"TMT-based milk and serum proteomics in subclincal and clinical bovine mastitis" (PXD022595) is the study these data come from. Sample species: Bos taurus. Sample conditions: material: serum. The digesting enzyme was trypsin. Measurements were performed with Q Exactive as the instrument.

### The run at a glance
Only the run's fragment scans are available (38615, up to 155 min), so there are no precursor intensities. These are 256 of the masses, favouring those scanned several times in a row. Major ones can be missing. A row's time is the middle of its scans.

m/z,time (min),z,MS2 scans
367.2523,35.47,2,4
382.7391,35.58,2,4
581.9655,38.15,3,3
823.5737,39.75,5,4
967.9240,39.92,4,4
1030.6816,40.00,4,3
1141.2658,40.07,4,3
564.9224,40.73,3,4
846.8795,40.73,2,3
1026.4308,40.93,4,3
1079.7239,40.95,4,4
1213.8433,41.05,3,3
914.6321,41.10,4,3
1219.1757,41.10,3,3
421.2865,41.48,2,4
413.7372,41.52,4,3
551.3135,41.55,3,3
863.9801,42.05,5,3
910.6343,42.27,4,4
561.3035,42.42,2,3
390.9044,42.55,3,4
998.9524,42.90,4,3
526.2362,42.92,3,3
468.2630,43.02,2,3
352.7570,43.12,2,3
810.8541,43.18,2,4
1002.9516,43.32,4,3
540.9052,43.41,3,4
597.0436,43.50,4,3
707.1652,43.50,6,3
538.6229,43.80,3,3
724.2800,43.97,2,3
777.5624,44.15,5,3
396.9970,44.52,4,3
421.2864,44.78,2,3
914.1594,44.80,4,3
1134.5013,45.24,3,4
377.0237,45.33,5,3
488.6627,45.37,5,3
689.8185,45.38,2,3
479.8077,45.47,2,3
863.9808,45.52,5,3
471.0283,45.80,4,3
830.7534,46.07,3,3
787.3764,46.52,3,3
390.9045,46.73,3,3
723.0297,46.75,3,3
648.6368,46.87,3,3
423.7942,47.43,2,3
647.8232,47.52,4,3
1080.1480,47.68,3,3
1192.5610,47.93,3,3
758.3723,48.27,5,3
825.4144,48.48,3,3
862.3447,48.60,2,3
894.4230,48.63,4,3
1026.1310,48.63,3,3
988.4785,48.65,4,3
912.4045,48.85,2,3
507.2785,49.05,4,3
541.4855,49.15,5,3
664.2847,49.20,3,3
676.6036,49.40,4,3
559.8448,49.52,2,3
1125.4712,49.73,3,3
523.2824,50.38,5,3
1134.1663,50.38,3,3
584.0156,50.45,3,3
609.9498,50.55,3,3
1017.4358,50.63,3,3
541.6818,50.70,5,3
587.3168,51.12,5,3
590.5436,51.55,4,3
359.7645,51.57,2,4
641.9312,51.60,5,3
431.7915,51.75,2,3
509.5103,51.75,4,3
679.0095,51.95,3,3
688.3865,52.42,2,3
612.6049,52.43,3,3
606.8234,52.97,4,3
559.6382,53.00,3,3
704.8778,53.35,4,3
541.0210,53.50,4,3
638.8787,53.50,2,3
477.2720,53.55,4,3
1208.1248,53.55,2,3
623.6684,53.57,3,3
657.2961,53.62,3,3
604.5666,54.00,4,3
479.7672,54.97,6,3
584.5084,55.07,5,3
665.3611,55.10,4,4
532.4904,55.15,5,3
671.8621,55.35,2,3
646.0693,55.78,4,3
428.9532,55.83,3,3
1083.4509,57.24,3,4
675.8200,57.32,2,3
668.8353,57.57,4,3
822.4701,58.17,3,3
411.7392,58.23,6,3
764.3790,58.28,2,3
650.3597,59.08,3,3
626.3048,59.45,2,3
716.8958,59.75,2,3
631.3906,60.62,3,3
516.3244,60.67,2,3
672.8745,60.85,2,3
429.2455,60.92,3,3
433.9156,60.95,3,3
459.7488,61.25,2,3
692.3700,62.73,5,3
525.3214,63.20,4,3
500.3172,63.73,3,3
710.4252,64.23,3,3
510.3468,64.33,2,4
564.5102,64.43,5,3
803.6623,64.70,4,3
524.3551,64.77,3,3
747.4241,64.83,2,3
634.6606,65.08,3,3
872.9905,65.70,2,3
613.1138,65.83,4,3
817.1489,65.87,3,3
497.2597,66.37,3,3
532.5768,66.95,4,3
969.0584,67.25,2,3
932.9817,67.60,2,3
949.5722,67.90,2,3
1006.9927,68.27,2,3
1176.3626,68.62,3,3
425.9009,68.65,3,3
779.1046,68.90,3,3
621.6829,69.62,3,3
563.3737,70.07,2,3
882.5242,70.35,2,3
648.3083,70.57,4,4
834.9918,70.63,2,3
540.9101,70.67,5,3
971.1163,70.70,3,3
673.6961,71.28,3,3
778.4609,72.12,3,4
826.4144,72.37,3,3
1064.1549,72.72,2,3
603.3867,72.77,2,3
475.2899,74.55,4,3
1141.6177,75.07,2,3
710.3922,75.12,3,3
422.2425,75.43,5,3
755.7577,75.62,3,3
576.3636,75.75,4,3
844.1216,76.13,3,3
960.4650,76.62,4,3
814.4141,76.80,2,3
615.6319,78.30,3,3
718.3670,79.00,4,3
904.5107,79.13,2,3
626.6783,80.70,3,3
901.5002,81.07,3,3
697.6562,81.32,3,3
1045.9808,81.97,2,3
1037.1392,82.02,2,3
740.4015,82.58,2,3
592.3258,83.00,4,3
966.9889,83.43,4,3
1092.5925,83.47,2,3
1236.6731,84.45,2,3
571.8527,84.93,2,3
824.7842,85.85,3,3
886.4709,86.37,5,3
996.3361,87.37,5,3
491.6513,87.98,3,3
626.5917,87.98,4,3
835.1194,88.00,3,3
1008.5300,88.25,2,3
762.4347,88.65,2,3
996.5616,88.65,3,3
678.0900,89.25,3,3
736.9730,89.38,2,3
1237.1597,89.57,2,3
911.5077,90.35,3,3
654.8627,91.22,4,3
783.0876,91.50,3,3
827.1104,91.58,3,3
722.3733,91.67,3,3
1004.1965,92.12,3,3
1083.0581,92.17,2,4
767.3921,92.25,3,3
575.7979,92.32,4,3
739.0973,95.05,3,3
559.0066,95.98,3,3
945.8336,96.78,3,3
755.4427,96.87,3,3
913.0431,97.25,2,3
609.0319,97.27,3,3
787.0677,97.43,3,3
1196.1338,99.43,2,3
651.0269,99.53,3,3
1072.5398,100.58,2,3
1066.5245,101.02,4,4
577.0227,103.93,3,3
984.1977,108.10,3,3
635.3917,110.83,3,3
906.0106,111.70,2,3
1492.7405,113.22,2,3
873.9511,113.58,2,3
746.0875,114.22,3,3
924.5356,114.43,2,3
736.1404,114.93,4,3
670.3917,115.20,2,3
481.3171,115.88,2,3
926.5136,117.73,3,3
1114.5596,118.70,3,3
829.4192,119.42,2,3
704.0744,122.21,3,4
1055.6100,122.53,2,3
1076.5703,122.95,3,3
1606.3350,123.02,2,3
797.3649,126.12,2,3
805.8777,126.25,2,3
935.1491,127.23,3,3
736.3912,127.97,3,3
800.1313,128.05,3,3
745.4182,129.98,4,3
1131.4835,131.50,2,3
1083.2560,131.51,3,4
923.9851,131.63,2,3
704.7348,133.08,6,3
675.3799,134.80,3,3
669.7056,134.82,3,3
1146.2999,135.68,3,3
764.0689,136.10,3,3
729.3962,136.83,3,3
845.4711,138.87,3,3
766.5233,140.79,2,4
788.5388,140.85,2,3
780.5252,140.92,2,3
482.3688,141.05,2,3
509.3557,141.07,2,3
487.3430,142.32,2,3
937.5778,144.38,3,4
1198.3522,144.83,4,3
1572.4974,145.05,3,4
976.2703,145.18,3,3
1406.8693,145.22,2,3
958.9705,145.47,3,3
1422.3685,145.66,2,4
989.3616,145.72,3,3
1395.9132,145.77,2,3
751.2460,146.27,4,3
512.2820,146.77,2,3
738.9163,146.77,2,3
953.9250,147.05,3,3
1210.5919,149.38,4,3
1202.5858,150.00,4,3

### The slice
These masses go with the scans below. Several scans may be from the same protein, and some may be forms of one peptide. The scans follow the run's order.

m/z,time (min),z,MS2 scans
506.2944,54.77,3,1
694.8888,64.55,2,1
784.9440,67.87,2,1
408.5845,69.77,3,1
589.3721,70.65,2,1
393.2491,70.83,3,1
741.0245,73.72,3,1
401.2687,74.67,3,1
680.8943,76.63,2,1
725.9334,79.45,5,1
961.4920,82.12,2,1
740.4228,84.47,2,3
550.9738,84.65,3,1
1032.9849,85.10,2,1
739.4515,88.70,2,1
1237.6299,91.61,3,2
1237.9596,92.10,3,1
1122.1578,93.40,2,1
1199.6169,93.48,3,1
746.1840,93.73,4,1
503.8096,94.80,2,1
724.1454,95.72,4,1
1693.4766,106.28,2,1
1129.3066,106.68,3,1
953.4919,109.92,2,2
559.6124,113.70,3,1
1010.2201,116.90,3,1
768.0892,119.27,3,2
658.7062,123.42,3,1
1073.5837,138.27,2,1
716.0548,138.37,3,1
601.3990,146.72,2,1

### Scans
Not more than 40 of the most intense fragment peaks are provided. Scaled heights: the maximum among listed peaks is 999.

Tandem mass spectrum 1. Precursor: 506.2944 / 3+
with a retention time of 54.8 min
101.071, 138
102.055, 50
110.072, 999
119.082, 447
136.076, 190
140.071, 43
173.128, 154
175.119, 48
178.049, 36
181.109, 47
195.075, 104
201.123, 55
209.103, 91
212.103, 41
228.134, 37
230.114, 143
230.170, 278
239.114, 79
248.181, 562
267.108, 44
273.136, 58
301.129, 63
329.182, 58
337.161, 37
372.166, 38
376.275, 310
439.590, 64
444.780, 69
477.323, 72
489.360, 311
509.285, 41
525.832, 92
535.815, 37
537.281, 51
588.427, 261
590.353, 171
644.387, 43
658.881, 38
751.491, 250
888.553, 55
Matched peaks:
ion	m/z
y1	376.275
y2	489.360
y3	588.427
y4	751.491
y5	888.553
y5^2	444.780
y9^2	644.387
b2	230.114
y7-NH3^2	535.815
b2-H2O	212.103
internal TV-CO	173.128
internal AH-CO	181.109
internal TV	201.123
internal AH	209.103
internal VQ	228.134
internal HY-CO	273.136
internal HY	301.129
internal QTV	329.182
internal QAH	337.161
internal AHY	372.166
immonium Q	101.071
immonium H	110.072
immonium Y	136.076
cleaved tag	230.170
Match: TQTVQAHYVLK(+229.16)
How sure: 0.98

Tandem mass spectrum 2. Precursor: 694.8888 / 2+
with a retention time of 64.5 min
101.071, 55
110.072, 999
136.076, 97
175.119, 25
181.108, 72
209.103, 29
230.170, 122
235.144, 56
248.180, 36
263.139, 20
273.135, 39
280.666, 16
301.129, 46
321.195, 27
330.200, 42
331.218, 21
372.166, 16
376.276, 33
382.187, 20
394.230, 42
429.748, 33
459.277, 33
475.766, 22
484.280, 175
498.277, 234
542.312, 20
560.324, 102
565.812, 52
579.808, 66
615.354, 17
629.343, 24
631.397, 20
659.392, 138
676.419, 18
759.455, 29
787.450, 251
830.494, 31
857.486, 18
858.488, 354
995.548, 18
Matched peaks:
ion	m/z
y3	394.230
b1	331.218
b2	459.277
b3	560.324
b4	659.392
b5	787.450
b6	858.488
b7	995.548
b7^2	498.277
b8^2	579.808
b9^2	629.343
b3-H2O	542.312
a4	631.397
a5	759.455
a6	830.494
internal AH-CO	181.108
internal AH	209.103
internal YV-CO	235.144
internal YV	263.139
internal HY-CO	273.135
internal HY	301.129
internal AHY	372.166
immonium Q	101.071
immonium H	110.072
immonium Y	136.076
cleaved tag	230.170
Match: (+229.16)-TQTVQAHYVL
How sure: 0.99

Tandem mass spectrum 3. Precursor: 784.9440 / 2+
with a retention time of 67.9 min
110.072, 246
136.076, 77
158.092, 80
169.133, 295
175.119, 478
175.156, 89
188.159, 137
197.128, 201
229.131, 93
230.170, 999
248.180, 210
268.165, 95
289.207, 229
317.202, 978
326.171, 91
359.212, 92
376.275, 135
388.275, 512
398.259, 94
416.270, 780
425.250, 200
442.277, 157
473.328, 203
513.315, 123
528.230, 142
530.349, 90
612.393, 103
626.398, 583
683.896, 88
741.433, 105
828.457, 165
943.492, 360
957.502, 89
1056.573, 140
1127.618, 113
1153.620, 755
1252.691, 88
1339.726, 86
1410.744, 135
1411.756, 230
Matched peaks:
ion	m/z
y1	175.119
y4	442.277
y6	626.398
y9	957.502
y11	1153.620
y12	1252.691
b1	317.202
b2	416.270
b4	612.393
b5	741.433
b7	943.492
b8	1056.573
b9	1127.618
y1-NH3	158.092
y2-NH3	229.131
y4-NH3	425.250
b2-H2O	398.259
a1	289.207
a2	388.275
internal VP-CO	169.133
internal VP	197.128
internal APV	268.165
internal PVE	326.171
internal PVESD	528.230
cleaved tag	230.170
Match: (+229.16)-SVPVESDIAPVAR
How sure: 0.99

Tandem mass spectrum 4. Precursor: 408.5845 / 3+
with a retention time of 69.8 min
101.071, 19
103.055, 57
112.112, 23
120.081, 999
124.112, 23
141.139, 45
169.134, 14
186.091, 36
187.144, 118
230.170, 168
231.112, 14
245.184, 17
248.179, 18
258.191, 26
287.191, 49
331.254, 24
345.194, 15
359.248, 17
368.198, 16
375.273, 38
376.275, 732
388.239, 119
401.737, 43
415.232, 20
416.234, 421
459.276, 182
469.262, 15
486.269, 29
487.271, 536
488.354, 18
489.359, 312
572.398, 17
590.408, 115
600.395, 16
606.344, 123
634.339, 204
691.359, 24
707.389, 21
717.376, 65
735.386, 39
Matched peaks:
ion	m/z
y1	376.275
y2	489.359
y2^2	245.184
y3	590.408
b1	287.191
b2	416.234
b3	487.271
b4	634.339
b5	735.386
y1-NH3	359.248
y3-H2O	572.398
b3-H2O	469.262
b5-H2O	717.376
a2	388.239
a3	459.276
a4	606.344
a5	707.389
immonium F	120.081
cleaved tag	230.170
Match: (+229.16)-GEAFTLK(+229.16)
How sure: 0.99

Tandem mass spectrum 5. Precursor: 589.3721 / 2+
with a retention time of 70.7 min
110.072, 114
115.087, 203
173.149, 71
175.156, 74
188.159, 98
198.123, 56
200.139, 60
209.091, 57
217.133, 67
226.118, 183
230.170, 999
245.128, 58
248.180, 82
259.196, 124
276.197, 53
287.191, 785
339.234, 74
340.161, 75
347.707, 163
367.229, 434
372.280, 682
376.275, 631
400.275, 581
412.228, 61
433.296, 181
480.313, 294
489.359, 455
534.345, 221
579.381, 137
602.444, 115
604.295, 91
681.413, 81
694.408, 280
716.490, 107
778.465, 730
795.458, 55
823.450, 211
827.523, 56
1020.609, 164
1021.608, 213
Matched peaks:
ion	m/z
y1	376.275
y2	433.296
y3	534.345
y4	681.413
y5	778.465
b1	287.191
b2	400.275
a1	259.196
a2	372.280
internal PF-CO	217.133
internal PF	245.128
cleaved tag	230.170
Match: (+229.16)-GIPFTGK(+229.16)
How sure: 0.99
Further peaks fit a co-eluting peptide: (+229.16)-HLVDEPQNLIK(+229.16) [z=3] - b2 480.313, y2 489.359, b3 579.381, y3 602.444, b4 694.408, y4 716.490, b5 823.450

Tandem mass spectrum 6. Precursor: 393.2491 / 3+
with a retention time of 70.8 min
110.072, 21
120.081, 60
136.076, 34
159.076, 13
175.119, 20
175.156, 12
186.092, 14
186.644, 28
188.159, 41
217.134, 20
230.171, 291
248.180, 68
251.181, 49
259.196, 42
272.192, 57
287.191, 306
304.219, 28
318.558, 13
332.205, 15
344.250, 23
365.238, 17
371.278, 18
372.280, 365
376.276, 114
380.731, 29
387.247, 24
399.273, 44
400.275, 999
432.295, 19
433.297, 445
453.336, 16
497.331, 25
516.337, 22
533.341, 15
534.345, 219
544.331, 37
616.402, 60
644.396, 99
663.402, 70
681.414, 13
The same neutral mass as scan 5, in a different charge state and at about the same time. The peaks in common include that scan's b1, b2, y1, y2, y3 and y4.
Matched peaks:
ion	m/z
y1	376.276
y2	433.297
y3	534.345
y4	681.414
b1	287.191
b2	400.275
b3	497.331
b4	644.396
y3-H2O	516.337
y4-H2O	663.402
y4-H2O^2	332.205
y5-H2O^2	380.731
a1	259.196
a2	372.280
a4	616.402
precursor-H2O^3	387.247
internal TG	159.076
immonium F	120.081
cleaved tag	230.171
Match: (+229.16)-GIPFTGK(+229.16)
How sure: 0.99

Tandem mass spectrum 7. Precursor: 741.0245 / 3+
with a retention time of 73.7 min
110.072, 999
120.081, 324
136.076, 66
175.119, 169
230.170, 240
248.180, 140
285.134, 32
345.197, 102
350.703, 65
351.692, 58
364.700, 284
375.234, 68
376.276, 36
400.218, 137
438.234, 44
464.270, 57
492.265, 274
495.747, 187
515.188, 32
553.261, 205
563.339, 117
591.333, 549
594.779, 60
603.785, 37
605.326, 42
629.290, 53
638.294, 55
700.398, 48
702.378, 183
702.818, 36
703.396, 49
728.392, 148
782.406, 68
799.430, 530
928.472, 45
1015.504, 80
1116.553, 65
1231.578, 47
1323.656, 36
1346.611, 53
Matched peaks:
ion	m/z
y1	175.119
y3	375.234
y5	605.326
y6	702.378
y6^2	351.692
y7	799.430
y7^2	400.218
y8	928.472
y9	1015.504
y10	1116.553
y11	1231.578
y12	1346.611
b1	345.197
b2	492.265
b3	591.333
b4	728.392
b4^2	364.700
b5^2	438.234
b6^2	495.747
b7^2	553.261
b8^2	603.785
y7-NH3	782.406
b8-H2O^2	594.779
b9-H2O^2	638.294
b10-H2O^2	702.818
a2	464.270
a3	563.339
a4	700.398
internal HF	285.134
internal HFDD	515.188
immonium H	110.072
immonium F	120.081
cleaved tag	230.170
Match: (+229.16)-DFVHFDDTSEPPTETVR
How sure: 0.99

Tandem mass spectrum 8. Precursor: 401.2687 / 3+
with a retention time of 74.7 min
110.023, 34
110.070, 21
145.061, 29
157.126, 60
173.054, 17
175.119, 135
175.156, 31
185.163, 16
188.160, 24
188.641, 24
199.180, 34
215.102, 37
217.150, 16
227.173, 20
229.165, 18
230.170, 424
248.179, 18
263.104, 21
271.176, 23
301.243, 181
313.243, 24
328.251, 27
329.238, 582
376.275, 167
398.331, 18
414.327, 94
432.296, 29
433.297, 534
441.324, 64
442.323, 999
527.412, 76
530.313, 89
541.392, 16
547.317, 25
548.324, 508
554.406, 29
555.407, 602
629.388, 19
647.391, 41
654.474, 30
Matched peaks:
ion	m/z
y1	376.275
y1^2	188.641
y2	433.297
y2^2	217.150
y3	548.324
y4	647.391
b1	329.238
b2	442.323
b3	555.407
b4	654.474
y3-H2O	530.313
y4-H2O	629.388
a1	301.243
a2	414.327
a3	527.412
internal DG-CO	145.061
internal DG	173.054
internal LL-CO	199.180
internal VD	215.102
internal LL	227.173
cleaved tag	230.170
Match: (+229.16)-VLLVDGK(+229.16)
How sure: 0.99

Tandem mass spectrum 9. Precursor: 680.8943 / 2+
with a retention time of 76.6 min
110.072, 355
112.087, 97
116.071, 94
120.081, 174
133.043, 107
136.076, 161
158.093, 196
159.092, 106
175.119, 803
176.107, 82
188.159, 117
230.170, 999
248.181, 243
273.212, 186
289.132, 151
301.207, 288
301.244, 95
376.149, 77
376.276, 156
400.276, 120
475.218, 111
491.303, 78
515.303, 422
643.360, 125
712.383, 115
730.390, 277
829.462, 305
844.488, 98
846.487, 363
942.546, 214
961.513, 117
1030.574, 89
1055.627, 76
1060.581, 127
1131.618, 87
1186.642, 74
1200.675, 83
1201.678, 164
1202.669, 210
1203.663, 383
Matched peaks:
ion	m/z
y1	175.119
y7	846.487
y8	961.513
y9	1060.581
b1	301.207
b2	400.276
b3	515.303
b4	643.360
b5	730.390
b6	829.462
b7	942.546
b8	1055.627
y1-NH3	158.093
y2-NH3	289.132
b5-H2O	712.383
a1	273.212
immonium R-NH3	112.087
cleaved tag	230.170
Match: (+229.16)-AVDQSVLLMR
How sure: 0.99

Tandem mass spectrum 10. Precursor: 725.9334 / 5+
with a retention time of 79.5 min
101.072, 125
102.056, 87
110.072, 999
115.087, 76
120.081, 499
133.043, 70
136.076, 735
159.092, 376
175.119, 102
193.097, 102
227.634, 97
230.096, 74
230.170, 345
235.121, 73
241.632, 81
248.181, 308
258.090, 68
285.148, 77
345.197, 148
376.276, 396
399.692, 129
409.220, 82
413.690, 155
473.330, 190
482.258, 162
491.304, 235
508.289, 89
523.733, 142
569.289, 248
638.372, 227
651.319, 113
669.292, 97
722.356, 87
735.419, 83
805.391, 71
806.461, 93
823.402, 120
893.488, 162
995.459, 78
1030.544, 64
Matched peaks:
ion	m/z
y1	175.119
y3	409.220
y4	508.289
y6	735.419
y7	806.461
y8	893.488
y9	1030.544
y17^2	995.459
b1	345.197
b2	482.258
b2^2	241.632
b3	569.289
b3^2	285.148
b5^2	413.690
b7^2	523.733
b9^2	669.292
internal PC(+57.02)-CO	230.096
internal PC(+57.02)	258.090
immonium Q	101.072
immonium E	102.056
immonium H	110.072
immonium F	120.081
immonium C(cam)	133.043
immonium Y	136.076
immonium W	159.092
cleaved tag	230.170
Match: (+229.16)-DHSPC(+57.02)YGYQWLSEEHQDAYHSANLVFSR
How sure: 0.99

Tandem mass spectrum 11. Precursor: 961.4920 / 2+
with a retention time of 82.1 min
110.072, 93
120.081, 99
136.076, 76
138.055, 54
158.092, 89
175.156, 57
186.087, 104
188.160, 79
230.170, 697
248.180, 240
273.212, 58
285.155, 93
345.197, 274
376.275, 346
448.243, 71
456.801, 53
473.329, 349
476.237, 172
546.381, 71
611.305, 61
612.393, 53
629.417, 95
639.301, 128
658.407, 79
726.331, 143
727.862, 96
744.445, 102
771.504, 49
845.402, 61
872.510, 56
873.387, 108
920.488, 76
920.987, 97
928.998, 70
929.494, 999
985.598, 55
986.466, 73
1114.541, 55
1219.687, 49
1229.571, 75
Matched peaks:
ion	m/z
y1	376.275
y3	546.381
b1	345.197
b2	476.237
b3	639.301
b4	726.331
b7	1114.541
b8	1229.571
y4-CH4SO	629.417
y5-CH4SO	744.445
y9-CH4SO	1219.687
a2	448.243
a3	611.305
precursor-CH4SO^2	929.494
immonium F	120.081
immonium Y	136.076
cleaved tag	230.170
Match: (+229.16)-DMYSFLQDM(+15.99)GLK(+229.16)
How sure: 0.99

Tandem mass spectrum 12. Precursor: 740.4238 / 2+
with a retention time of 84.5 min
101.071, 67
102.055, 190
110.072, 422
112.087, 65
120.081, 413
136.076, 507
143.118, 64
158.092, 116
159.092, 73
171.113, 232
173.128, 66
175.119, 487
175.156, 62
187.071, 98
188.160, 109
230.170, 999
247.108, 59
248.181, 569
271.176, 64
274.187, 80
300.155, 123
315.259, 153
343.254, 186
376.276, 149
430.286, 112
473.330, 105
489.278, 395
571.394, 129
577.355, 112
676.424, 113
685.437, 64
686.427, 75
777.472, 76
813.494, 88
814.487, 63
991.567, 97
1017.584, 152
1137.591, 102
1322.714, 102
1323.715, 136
Matched peaks:
ion	m/z
y1	175.119
y4	489.278
y10	1137.591
b1	343.254
b2	430.286
b3	577.355
b4	676.424
b5	777.472
b7	991.567
y1-NH3	158.092
y2-NH3	271.176
a1	315.259
immonium R-NH3	112.087
immonium F	120.081
cleaved tag	230.170
Match: (+229.16)-LSFVTVDSNLR
How sure: 0.99

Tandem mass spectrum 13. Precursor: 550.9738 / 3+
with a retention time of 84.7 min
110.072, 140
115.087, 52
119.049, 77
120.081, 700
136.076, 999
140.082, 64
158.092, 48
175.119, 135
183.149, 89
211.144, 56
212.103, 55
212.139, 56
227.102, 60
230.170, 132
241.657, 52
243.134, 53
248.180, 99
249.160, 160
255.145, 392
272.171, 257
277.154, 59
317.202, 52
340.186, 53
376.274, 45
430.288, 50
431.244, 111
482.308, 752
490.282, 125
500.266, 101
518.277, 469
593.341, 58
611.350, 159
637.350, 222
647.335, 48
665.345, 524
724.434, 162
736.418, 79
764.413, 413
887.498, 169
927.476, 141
Matched peaks:
ion	m/z
y1	175.119
y2	272.171
y4	482.308
y4^2	241.657
y5	611.350
y6	724.434
y7	887.498
b1	317.202
b2	431.244
b3	518.277
b4	665.345
b5	764.413
b6	927.476
y1-NH3	158.092
y2-NH3	255.145
y5-H2O	593.341
b3-H2O	500.266
b4-H2O	647.335
a3	490.282
a4	637.350
a5	736.418
internal PL-CO	183.149
internal PL	211.144
internal EP	227.102
internal LE	243.134
internal YL-CO	249.160
internal YL	277.154
internal LEP	340.186
immonium F	120.081
immonium Y	136.076
cleaved tag	230.170
Match: (+229.16)-SNSFVYLEPLPR
How sure: 0.99

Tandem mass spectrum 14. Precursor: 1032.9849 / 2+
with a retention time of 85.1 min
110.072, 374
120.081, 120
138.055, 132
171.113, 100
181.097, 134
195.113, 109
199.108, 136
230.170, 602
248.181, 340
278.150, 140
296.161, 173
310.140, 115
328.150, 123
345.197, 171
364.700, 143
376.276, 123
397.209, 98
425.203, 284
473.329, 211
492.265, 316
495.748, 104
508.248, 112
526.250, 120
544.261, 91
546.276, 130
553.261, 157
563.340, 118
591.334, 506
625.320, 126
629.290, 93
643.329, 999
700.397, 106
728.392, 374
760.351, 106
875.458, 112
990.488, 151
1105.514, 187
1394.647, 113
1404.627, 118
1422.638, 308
Compared with scan 7, the neutral mass is about 156.10 Da lighter. The peaks in common include that scan's b1, b2, b3 and b4. Moved by the same mass: that scan's y6 to 546.276 (y5 here), y7 to 643.329 (y6 here).
Matched peaks:
ion	m/z
y5	546.276
y6	643.329
b1	345.197
b2	492.265
b3	591.334
b4	728.392
b5	875.458
b6	990.488
b7	1105.514
b10	1422.638
b11^2	760.351
y6-H2O	625.320
b10-H2O	1404.627
a3	563.340
a4	700.397
a10	1394.647
internal PT-CO	171.113
internal PT-H2O	181.097
internal PP	195.113
internal PT	199.108
internal PPT-H2O	278.150
internal PPT	296.161
internal PTE-H2O	310.140
internal PTE	328.150
internal EPPT	425.203
internal PPTET	526.250
immonium H	110.072
immonium F	120.081
cleaved tag	230.170
Match: (+229.16)-DFVHFDDTSEPPTETV
How sure: 0.99

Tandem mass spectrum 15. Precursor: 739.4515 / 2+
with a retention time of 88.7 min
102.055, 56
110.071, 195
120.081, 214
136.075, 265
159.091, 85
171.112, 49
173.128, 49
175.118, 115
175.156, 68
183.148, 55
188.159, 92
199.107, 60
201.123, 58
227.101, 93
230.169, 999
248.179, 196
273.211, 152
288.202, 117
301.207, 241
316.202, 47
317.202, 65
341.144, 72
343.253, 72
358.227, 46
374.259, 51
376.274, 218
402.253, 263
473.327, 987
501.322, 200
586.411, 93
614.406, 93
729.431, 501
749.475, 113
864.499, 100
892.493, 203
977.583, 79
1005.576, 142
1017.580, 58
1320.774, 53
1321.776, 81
Matched peaks:
ion	m/z
y1	376.274
y2	473.327
y3	586.411
y4	749.475
y5	864.499
y6	977.583
b1	301.207
b2	402.253
b3	501.322
b4	614.406
b5	729.431
b6	892.493
b7	1005.576
a1	273.211
a2	374.259
internal TV-CO	173.128
internal TV	201.123
immonium Y	136.075
cleaved tag	230.169
Match: (+229.16)-ATVLN(+0.98)YLPK(+229.16)
How sure: 0.99

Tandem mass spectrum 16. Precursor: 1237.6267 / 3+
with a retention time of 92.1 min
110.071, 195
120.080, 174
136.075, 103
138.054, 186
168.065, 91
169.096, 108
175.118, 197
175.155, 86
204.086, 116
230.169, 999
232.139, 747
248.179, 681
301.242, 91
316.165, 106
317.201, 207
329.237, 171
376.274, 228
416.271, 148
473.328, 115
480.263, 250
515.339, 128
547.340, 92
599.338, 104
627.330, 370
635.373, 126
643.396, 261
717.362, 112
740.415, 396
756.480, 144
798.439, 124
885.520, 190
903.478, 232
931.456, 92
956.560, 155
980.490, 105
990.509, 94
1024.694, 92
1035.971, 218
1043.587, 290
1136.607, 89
Matched peaks:
ion	m/z
y1	175.118
y2	232.139
b1	329.237
b2	416.271
b3	515.339
b4	643.396
b5	756.480
b6	885.520
b7	956.560
b8	1043.587
a1	301.242
internal PAF	316.165
immonium F	120.080
immonium Y	136.075
cleaved tag	230.169
Match: (+229.16)-VSVQLEASPAFLAVPEK(+229.16)EQETYC(+57.02)IC(+57.02)GNGR
How sure: 0.90

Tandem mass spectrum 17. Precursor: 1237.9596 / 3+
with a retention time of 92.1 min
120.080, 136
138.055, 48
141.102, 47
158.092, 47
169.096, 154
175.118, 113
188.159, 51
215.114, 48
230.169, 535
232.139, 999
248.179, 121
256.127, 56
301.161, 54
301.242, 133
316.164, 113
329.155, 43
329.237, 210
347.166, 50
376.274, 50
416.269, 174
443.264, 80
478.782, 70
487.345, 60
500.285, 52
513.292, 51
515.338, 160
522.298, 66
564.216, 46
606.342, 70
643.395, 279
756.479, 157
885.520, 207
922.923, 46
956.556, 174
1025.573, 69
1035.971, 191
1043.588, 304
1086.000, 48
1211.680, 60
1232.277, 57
Relative to scan 16, this peptide measures about 1.00 Da heavier. The peaks in common include scan 16's b3, b4, b5, b6, b7, b8, y1 and y2.
Matched peaks:
ion	m/z
y1	175.118
y2	232.139
y3	347.166
y5	564.216
y13^2	922.923
y15^2	1035.971
b1	329.237
b2	416.269
b3	515.338
b4	643.395
b5	756.479
b6	885.520
b7	956.556
b8	1043.588
b10	1211.680
y1-NH3	158.092
y2-NH3	215.114
y3-H2O	329.155
b8-H2O	1025.573
a1	301.242
a3	487.345
precursor-NH3^3	1232.277
internal PA-CO	141.102
internal PA	169.096
internal ASP	256.127
internal PAF	316.164
internal PAFLA	500.285
immonium F	120.080
cleaved tag	230.169
Match: (+229.16)-VSVQLEASPAFLAVPEK(+229.16)EQETYC(+57.02)IC(+57.02)GN(+0.98)GR
How sure: 0.99

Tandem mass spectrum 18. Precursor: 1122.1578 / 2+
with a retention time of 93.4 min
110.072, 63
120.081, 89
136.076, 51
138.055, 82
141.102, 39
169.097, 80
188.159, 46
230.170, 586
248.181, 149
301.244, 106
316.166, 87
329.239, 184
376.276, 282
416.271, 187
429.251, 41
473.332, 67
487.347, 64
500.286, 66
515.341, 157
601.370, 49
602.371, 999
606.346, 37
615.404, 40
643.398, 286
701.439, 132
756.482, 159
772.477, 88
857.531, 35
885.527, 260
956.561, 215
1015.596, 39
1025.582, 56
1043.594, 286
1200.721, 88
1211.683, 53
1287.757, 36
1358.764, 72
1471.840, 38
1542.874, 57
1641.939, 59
Against scan 16, the neutral mass is about 1467.56 Da lighter. Recurring here: that scan's b1, b2, b3, b4, b5, b6, b7 and b8.
Matched peaks:
ion	m/z
y1	376.276
y3	602.371
y4	701.439
y5	772.477
y9	1200.721
y10	1287.757
b1	329.239
b2	416.271
b3	515.341
b4	643.398
b5	756.482
b6	885.527
b7	956.561
b8	1043.594
b10	1211.683
b11	1358.764
b12	1471.840
b13	1542.874
b14	1641.939
y7-NH3	1015.596
b8-H2O	1025.582
a1	301.244
a3	487.347
a4	615.404
a6	857.531
internal PA-CO	141.102
internal PA	169.097
internal PAF	316.166
internal PAFL	429.251
internal PAFLA	500.286
immonium F	120.081
cleaved tag	230.170
Match: (+229.16)-VSVQLEASPAFLAVPEK(+229.16)
How sure: 0.99

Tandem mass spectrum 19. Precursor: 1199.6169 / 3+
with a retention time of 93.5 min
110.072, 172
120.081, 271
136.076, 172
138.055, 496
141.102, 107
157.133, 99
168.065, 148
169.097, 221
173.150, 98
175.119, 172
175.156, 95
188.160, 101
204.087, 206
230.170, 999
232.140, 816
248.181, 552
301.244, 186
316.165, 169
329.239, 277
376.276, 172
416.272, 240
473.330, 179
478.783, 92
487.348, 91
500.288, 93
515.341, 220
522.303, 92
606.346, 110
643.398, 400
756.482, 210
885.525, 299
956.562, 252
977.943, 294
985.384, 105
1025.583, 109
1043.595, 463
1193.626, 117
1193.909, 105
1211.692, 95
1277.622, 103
Relative to scan 16, this peptide measures about 114.03 Da lighter. The peaks in common include that scan's b3, b4, b5, b6, b7, b8, y1 and y2.
Matched peaks:
ion	m/z
y1	175.119
y2	232.140
b1	329.239
b2	416.272
b3	515.341
b4	643.398
b5	756.482
b6	885.525
b7	956.562
b8	1043.595
b10	1211.692
b8-H2O	1025.583
a1	301.244
a3	487.348
precursor-H2O^3	1193.626
internal PA-CO	141.102
internal PA	169.097
internal PAF	316.165
internal PAFLA	500.288
immonium F	120.081
immonium Y	136.076
cleaved tag	230.170
Match: (+229.16)-VSVQLEASPAFLAVPEK(+229.16)EQETYCICGNGR
How sure: 0.90

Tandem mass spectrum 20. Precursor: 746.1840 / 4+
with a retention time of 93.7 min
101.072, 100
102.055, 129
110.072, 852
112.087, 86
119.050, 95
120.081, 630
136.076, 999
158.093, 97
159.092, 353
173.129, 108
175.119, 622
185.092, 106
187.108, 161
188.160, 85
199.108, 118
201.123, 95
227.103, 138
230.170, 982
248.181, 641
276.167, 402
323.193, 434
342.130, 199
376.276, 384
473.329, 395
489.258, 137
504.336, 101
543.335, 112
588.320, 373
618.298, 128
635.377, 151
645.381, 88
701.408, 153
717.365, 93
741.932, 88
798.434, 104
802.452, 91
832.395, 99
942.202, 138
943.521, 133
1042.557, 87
Matched peaks:
ion	m/z
y1	175.119
y5	645.381
y5^2	323.193
b4	588.320
b5	701.408
b6	802.452
y1-NH3	158.093
y9-NH3	1042.557
precursor-NH3^4	741.932
immonium E	102.055
immonium R-NH3	112.087
immonium F	120.081
cleaved tag	230.170
Match: (+229.16)-GATEITTTITK(+229.16)LSFVTVDSNLRR
How sure: 0.60

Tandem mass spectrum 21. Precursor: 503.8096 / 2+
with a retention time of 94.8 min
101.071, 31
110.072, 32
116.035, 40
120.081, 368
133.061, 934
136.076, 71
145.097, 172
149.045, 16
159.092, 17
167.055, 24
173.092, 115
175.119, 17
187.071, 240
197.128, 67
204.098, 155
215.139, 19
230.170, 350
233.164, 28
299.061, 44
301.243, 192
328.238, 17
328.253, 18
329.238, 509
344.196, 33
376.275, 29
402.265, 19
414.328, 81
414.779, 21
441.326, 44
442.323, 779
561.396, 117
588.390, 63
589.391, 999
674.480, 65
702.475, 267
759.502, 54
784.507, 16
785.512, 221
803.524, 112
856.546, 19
Matched peaks:
ion	m/z
y1	133.061
y2	204.098
b1	329.238
b2	442.323
b3	589.391
b4	702.475
b5	803.524
y1-NH3	116.035
y2-NH3	187.071
b5-H2O	785.512
b6-H2O	856.546
a1	301.243
a2	414.328
a3	561.396
a4	674.480
internal TA-CO	145.097
internal TA	173.092
internal IT-H2O	197.128
internal IT	215.139
immonium F	120.081
cleaved tag	230.170
Match: (+229.16)-VIFITAN
How sure: 0.99

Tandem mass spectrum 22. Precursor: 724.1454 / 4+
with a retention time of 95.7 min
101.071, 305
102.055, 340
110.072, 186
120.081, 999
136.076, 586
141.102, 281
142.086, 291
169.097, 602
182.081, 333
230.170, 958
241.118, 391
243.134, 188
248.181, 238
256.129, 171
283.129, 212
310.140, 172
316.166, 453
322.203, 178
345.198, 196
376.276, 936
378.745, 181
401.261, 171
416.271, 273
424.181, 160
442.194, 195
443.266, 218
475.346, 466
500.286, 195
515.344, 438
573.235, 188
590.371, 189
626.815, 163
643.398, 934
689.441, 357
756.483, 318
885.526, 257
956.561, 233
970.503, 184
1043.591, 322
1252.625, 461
Compared with scan 18, the neutral mass is about 650.25 Da heavier. Shared peaks include scan 18's b2, b3, b4, b5, b6, b7 and b8. Shifted by that mass: scan 18's y3 to 1252.625 (y8 here).
Matched peaks:
ion	m/z
y1	182.081
y2	283.129
y8	1252.625
y8^2	626.815
b2	416.271
b3	515.344
b4	643.398
b5	756.483
b6	885.526
b7	956.561
b8	1043.591
internal ASP	256.129
internal PAF	316.166
internal PAFLA	500.286
internal PEK(+229.16)EQE	970.503
immonium Q	101.071
immonium E	102.055
immonium F	120.081
immonium Y	136.076
cleaved tag	230.170
Match: (+229.16)-VSVQLEASPAFLAVPEK(+229.16)EQETY
How sure: 0.90

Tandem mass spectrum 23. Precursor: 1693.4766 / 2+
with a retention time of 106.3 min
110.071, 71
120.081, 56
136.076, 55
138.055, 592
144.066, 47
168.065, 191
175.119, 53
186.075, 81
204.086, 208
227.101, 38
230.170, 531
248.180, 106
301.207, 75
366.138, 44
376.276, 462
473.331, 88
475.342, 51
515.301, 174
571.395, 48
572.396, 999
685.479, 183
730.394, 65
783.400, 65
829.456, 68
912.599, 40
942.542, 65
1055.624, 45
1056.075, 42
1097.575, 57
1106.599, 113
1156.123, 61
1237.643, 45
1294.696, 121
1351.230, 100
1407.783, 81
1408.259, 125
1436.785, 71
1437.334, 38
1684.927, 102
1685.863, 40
Against scan 9, the neutral mass is about 2025.16 Da heavier. Recurring here: that scan's b1, b3, b5, b6, b7 and b8.
Matched peaks:
ion	m/z
y1	376.276
y2	475.342
y3	572.396
y4	685.479
y6	912.599
b1	301.207
b3	515.301
b5	730.394
b6	829.456
b7	942.542
b8	1055.624
b18^2	1056.075
b19^2	1106.599
b20^2	1156.123
b21^2	1237.643
b22^2	1294.696
b23^2	1351.230
b24^2	1407.783
b19-H2O^2	1097.575
precursor-NH3^2	1684.927
internal PE	227.101
immonium Y	136.076
cleaved tag	230.170
Match: (+229.16)-AVDQSVLLMRPEAELSAATVYNLLPVK(+229.16)
How sure: 0.90

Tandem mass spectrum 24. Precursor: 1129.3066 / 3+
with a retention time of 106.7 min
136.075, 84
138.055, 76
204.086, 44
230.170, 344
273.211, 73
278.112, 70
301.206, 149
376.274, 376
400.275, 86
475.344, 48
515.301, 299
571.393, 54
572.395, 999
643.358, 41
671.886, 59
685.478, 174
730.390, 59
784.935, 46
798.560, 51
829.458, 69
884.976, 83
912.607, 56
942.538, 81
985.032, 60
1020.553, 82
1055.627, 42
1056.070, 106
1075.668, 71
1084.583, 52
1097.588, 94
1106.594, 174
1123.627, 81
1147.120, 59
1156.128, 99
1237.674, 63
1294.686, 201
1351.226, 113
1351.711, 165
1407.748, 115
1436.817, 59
The same neutral mass as scan 23, in a different charge state and at about the same time. The peaks in common include that scan's b20^2, b22^2, b23^2, y1, y2, y3, y4 and y6.
Matched peaks:
ion	m/z
y1	376.274
y2	475.344
y3	572.395
y4	685.478
y5	798.560
y6	912.607
y7	1075.668
b1	301.206
b2	400.275
b3	515.301
b4	643.358
b5	730.390
b6	829.458
b7	942.538
b8	1055.627
b10^2	671.886
b12^2	784.935
b14^2	884.976
b16^2	985.032
b17^2	1020.553
b18^2	1056.070
b19^2	1106.594
b20^2	1156.128
b22^2	1294.686
b23^2	1351.226
b19-H2O^2	1097.588
b20-H2O^2	1147.120
a1	273.211
precursor-NH3^3	1123.627
internal YN	278.112
immonium Y	136.075
cleaved tag	230.170
Match: (+229.16)-AVDQSVLLMRPEAELSAATVYNLLPVK(+229.16)
How sure: 0.99

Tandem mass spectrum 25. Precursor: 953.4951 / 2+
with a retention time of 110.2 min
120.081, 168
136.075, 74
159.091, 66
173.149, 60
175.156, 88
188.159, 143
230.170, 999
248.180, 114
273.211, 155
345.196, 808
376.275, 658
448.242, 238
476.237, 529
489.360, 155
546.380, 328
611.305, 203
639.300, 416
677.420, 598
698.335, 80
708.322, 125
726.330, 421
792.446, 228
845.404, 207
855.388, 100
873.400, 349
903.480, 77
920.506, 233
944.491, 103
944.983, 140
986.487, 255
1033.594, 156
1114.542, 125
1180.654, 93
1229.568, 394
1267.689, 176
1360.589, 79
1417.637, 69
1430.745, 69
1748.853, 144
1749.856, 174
Against scan 11, the neutral mass is about 15.99 Da lighter. The peaks in common include scan 11's b1, b2, b3, b4, b7, b8, y1 and y3.
Matched peaks:
ion	m/z
y1	376.275
y2	489.360
y3	546.380
y4	677.420
y5	792.446
y6	920.506
y7	1033.594
y8	1180.654
y9	1267.689
y10	1430.745
b1	345.196
b2	476.237
b3	639.300
b4	726.330
b5	873.400
b6	986.487
b7	1114.542
b8	1229.568
b10	1417.637
y6-NH3	903.480
b4-H2O	708.322
b5-H2O	855.388
a2	448.242
a3	611.305
a4	698.335
a5	845.404
precursor-H2O^2	944.491
precursor-NH3^2	944.983
immonium F	120.081
immonium Y	136.075
cleaved tag	230.170
Match: (+229.16)-DMYSFLQDMGLK(+229.16)
How sure: 0.99

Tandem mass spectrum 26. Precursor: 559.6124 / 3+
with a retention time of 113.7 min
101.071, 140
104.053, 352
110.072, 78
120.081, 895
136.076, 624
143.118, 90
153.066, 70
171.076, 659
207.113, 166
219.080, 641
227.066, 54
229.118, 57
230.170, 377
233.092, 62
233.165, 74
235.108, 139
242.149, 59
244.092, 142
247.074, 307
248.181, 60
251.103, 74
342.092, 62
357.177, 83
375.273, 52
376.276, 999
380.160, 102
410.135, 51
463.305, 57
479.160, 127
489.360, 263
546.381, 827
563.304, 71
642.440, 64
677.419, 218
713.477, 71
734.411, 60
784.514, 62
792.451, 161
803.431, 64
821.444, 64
Compared with scan 25, this peptide measures about 229.16 Da lighter. Recurring here: that scan's y1, y2, y3, y4 and y5. Shifted by that mass: scan 25's b2 to 247.074, b3 to 410.135.
Matched peaks:
ion	m/z
y1	376.276
y2	489.360
y3	546.381
y4	677.419
y5	792.451
b2	247.074
b3	410.135
b4-H2O	479.160
a2	219.080
internal SF-CO	207.113
internal YS-H2O	233.092
internal SF	235.108
internal LQ	242.149
internal QD	244.092
internal YS	251.103
internal LQD	357.177
immonium Q	101.071
immonium M	104.053
immonium F	120.081
immonium Y	136.076
cleaved tag	230.170
Match: DMYSFLQDMGLK(+229.16)
How sure: 0.99

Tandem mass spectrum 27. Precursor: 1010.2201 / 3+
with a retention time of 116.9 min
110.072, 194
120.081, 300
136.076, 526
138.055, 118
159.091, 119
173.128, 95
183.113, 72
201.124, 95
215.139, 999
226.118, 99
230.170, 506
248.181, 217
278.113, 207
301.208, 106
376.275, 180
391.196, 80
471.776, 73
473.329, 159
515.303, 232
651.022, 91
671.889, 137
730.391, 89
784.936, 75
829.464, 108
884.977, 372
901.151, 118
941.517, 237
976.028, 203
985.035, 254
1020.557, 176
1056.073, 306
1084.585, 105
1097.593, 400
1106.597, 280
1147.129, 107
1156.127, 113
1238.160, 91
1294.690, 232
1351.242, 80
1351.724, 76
Relative to scan 24, the neutral mass is about 357.26 Da lighter. Recurring here: scan 24's b12^2, b14^2, b16^2, b17^2, b18^2, b19^2, b20^2 and b22^2. Shifted by that mass: that scan's y3 to 215.139 (y2 here).
Matched peaks:
ion	m/z
y2	215.139
b1	301.208
b3	515.303
b5	730.391
b6	829.464
b10^2	671.889
b12^2	784.936
b14^2	884.977
b15^2	941.517
b16^2	985.035
b17^2	1020.557
b18^2	1056.073
b19^2	1106.597
b20^2	1156.127
b22^2	1294.690
b16-H2O^2	976.028
b19-H2O^2	1097.593
b20-H2O^2	1147.129
internal LS-CO	173.128
internal LS-H2O	183.113
internal LS	201.124
internal YN	278.113
internal YNL	391.196
immonium Y	136.076
cleaved tag	230.170
Match: (+229.16)-AVDQSVLLMRPEAELSAATVYNLLPV
How sure: 0.99

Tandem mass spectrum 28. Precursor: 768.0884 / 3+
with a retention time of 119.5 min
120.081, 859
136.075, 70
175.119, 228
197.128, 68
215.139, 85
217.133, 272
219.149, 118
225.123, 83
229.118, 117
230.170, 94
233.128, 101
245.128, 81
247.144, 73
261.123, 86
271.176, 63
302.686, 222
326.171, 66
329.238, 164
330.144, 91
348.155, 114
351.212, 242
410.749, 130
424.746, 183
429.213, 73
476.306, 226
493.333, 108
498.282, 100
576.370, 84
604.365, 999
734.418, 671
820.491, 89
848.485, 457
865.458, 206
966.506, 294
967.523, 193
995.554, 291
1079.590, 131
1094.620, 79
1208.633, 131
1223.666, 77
Matched peaks:
ion	m/z
y1	175.119
y6	734.418
y7	865.458
y8	966.506
y9	1079.590
y10	1208.633
b1	329.238
b2	476.306
b3	604.365
b5	848.485
b6	995.554
b7	1094.620
b8	1223.666
y2-NH3	271.176
a3	576.370
a5	820.491
internal LT-H2O	197.128
internal LT	215.139
internal PF-CO	217.133
internal FV-CO	219.149
internal VE	229.118
internal PY-CO	233.128
internal PF	245.128
internal FV	247.144
internal PY	261.123
internal PYS-H2O	330.144
internal PYS	348.155
immonium F	120.081
immonium Y	136.075
cleaved tag	230.170
Match: (+229.16)-VFQPFFVELTMPYSVIR
How sure: 0.99

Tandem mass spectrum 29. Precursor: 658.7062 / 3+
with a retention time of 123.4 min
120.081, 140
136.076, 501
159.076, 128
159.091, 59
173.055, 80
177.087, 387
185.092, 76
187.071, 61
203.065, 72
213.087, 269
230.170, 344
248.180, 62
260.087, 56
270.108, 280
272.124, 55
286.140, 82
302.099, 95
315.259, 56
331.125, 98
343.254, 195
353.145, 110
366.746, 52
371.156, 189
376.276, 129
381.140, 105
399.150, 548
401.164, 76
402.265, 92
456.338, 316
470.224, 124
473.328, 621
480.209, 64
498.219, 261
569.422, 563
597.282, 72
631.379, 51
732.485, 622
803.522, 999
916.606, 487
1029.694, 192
Matched peaks:
ion	m/z
y2	177.087
b1	343.254
b2	456.338
b3	569.422
b4	732.485
b5	803.522
b6	916.606
b7	1029.694
y2-H2O	159.076
y4-H2O	331.125
a1	315.259
internal DG	173.055
internal PD-CO	185.092
internal GE	187.071
internal DS	203.065
internal PD	213.087
internal GDS	260.087
internal PDG	270.108
internal VGD	272.124
internal GEV	286.140
internal DGE	302.099
internal PDGE	399.150
internal DGEV	401.164
internal PDGEV	498.219
immonium Y	136.076
cleaved tag	230.170
Match: (+229.16)-LLIYAILPDGEVVGDSA
How sure: 0.99

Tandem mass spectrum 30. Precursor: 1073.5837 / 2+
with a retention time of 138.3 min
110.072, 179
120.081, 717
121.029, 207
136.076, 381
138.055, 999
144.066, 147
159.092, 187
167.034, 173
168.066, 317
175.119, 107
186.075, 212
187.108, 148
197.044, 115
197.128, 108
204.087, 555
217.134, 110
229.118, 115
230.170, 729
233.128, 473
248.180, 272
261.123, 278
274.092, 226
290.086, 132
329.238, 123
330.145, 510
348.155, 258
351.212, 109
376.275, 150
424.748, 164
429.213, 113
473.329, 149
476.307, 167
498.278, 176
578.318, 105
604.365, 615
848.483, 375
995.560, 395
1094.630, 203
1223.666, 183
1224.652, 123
Against scan 28, this peptide measures about 156.09 Da lighter. Recurring here: scan 28's b1, b2, b3, b5, b6, b7 and b8. Moved by the same mass: scan 28's y6 to 578.318 (y5 here).
Matched peaks:
ion	m/z
y5	578.318
b1	329.238
b2	476.307
b3	604.365
b5	848.483
b6	995.560
b7	1094.630
b8	1223.666
internal PYS-H2O	330.145
internal PYS	348.155
immonium F	120.081
immonium Y	136.076
cleaved tag	230.170
Match: (+229.16)-VFQPFFVELTMPYSVI
How sure: 0.99

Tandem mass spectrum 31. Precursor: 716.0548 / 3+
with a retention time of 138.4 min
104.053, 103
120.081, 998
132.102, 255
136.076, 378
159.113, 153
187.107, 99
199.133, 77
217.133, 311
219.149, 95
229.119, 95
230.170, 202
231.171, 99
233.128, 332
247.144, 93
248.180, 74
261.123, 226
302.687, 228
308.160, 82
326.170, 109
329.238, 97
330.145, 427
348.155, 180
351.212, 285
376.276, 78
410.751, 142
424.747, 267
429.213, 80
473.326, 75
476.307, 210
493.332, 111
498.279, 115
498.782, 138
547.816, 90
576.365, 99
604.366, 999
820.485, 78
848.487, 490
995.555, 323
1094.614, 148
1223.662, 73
Same neutral mass as scan 30, in a different charge state and at about the same time. Recurring here: that scan's b1, b2, b3, b5, b6, b7 and b8.
Matched peaks:
ion	m/z
y1	132.102
y2	231.171
b1	329.238
b2	476.307
b3	604.366
b5	848.487
b6	995.555
b7	1094.614
b8	1223.662
a3	576.365
internal SV-CO	159.113
internal SV	187.107
internal FV-CO	219.149
internal VE	229.119
internal PY-CO	233.128
internal FV	247.144
internal PY	261.123
internal PYS-H2O	330.145
internal PYS	348.155
immonium M	104.053
immonium F	120.081
immonium Y	136.076
cleaved tag	230.170
Match: (+229.16)-VFQPFFVELTMPYSVI
How sure: 0.99

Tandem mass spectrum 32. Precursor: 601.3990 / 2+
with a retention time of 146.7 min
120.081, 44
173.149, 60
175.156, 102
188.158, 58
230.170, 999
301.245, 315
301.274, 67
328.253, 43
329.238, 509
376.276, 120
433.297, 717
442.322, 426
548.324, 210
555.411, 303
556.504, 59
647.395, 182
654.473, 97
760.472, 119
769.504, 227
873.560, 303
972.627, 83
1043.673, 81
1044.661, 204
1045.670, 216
Same neutral mass as scan 8, at another charge, but 72 min later. Shared peaks include that scan's b1, b2, b3, b4, y1, y2, y3 and y4.
Matched peaks:
ion	m/z
y1	376.276
y2	433.297
y3	548.324
y4	647.395
y5	760.472
y6	873.560
b1	329.238
b2	442.322
b3	555.411
b4	654.473
b5	769.504
a1	301.245
cleaved tag	230.170
Match: (+229.16)-VLLVDGK(+229.16)
How sure: 0.99

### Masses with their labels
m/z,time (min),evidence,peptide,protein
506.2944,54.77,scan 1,TQTVQAHYVLK(+229.16),A2M
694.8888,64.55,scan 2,(+229.16)-TQTVQAHYVL,A2M
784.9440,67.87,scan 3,(+229.16)-SVPVESDIAPVAR,A2M
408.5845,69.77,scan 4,(+229.16)-GEAFTLK(+229.16),A2M
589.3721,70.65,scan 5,(+229.16)-GIPFTGK(+229.16),A2M
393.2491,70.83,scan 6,(+229.16)-GIPFTGK(+229.16),A2M
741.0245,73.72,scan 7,(+229.16)-DFVHFDDTSEPPTETVR,A2M
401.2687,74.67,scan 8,(+229.16)-VLLVDGK(+229.16),A2M
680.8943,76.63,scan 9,(+229.16)-AVDQSVLLMR,A2M
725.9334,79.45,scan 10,(+229.16)-DHSPC(+57.02)YGYQWLSEEHQDAYHSANLVFSR,A2M
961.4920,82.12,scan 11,(+229.16)-DMYSFLQDM(+15.99)GLK(+229.16),A2M
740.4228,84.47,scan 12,(+229.16)-LSFVTVDSNLR,A2M
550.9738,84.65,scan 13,(+229.16)-SNSFVYLEPLPR,A2M
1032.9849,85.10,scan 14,(+229.16)-DFVHFDDTSEPPTETV,A2M
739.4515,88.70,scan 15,(+229.16)-ATVLN(+0.98)YLPK(+229.16),A2M
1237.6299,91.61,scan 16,(+229.16)-VSVQLEASPAFLAVPEK(+229.16)EQETYC(+57.02)IC(+57.02)GNGR,A2M
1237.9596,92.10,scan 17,(+229.16)-VSVQLEASPAFLAVPEK(+229.16)EQETYC(+57.02)IC(+57.02)GN(+0.98)GR,A2M
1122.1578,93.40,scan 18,(+229.16)-VSVQLEASPAFLAVPEK(+229.16),A2M
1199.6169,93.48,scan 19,(+229.16)-VSVQLEASPAFLAVPEK(+229.16)EQETYCICGNGR,A2M
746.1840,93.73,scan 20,(+229.16)-GATEITTTITK(+229.16)LSFVTVDSNLRR (uncertain),"A2M, if the peptide is right"
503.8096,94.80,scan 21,(+229.16)-VIFITAN,A2M
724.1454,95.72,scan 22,(+229.16)-VSVQLEASPAFLAVPEK(+229.16)EQETY,A2M
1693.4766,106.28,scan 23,(+229.16)-AVDQSVLLMRPEAELSAATVYNLLPVK(+229.16),A2M
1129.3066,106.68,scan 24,(+229.16)-AVDQSVLLMRPEAELSAATVYNLLPVK(+229.16),A2M
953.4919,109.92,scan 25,(+229.16)-DMYSFLQDMGLK(+229.16),A2M
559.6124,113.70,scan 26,DMYSFLQDMGLK(+229.16),A2M
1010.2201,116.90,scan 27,(+229.16)-AVDQSVLLMRPEAELSAATVYNLLPV,A2M
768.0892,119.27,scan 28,(+229.16)-VFQPFFVELTMPYSVIR,A2M
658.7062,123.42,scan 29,(+229.16)-LLIYAILPDGEVVGDSA,A2M
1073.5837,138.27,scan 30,(+229.16)-VFQPFFVELTMPYSVI,A2M
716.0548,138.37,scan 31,(+229.16)-VFQPFFVELTMPYSVI,A2M
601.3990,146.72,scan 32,(+229.16)-VLLVDGK(+229.16),A2M

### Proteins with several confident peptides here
- Scans 1, 2, 3, 4, 5, 6, 7, 8, 9, 10, 11, 12, 13, 14, 15, 16, 17, 18, 19, 21, 22, 23, 24, 25, 26, 27, 28, 29, 30, 31 and 32: 23 peptides of Alpha-2-macroglobulin (A2M, Q7SIH1). These scans cover residues 350-360, 362-375, 383-389, 427-466, 473-483, 527-556, 599-625, 667-678, 718-734, 790-822 and 826-854 of its 1510 residues. Scan 20 may belong here too.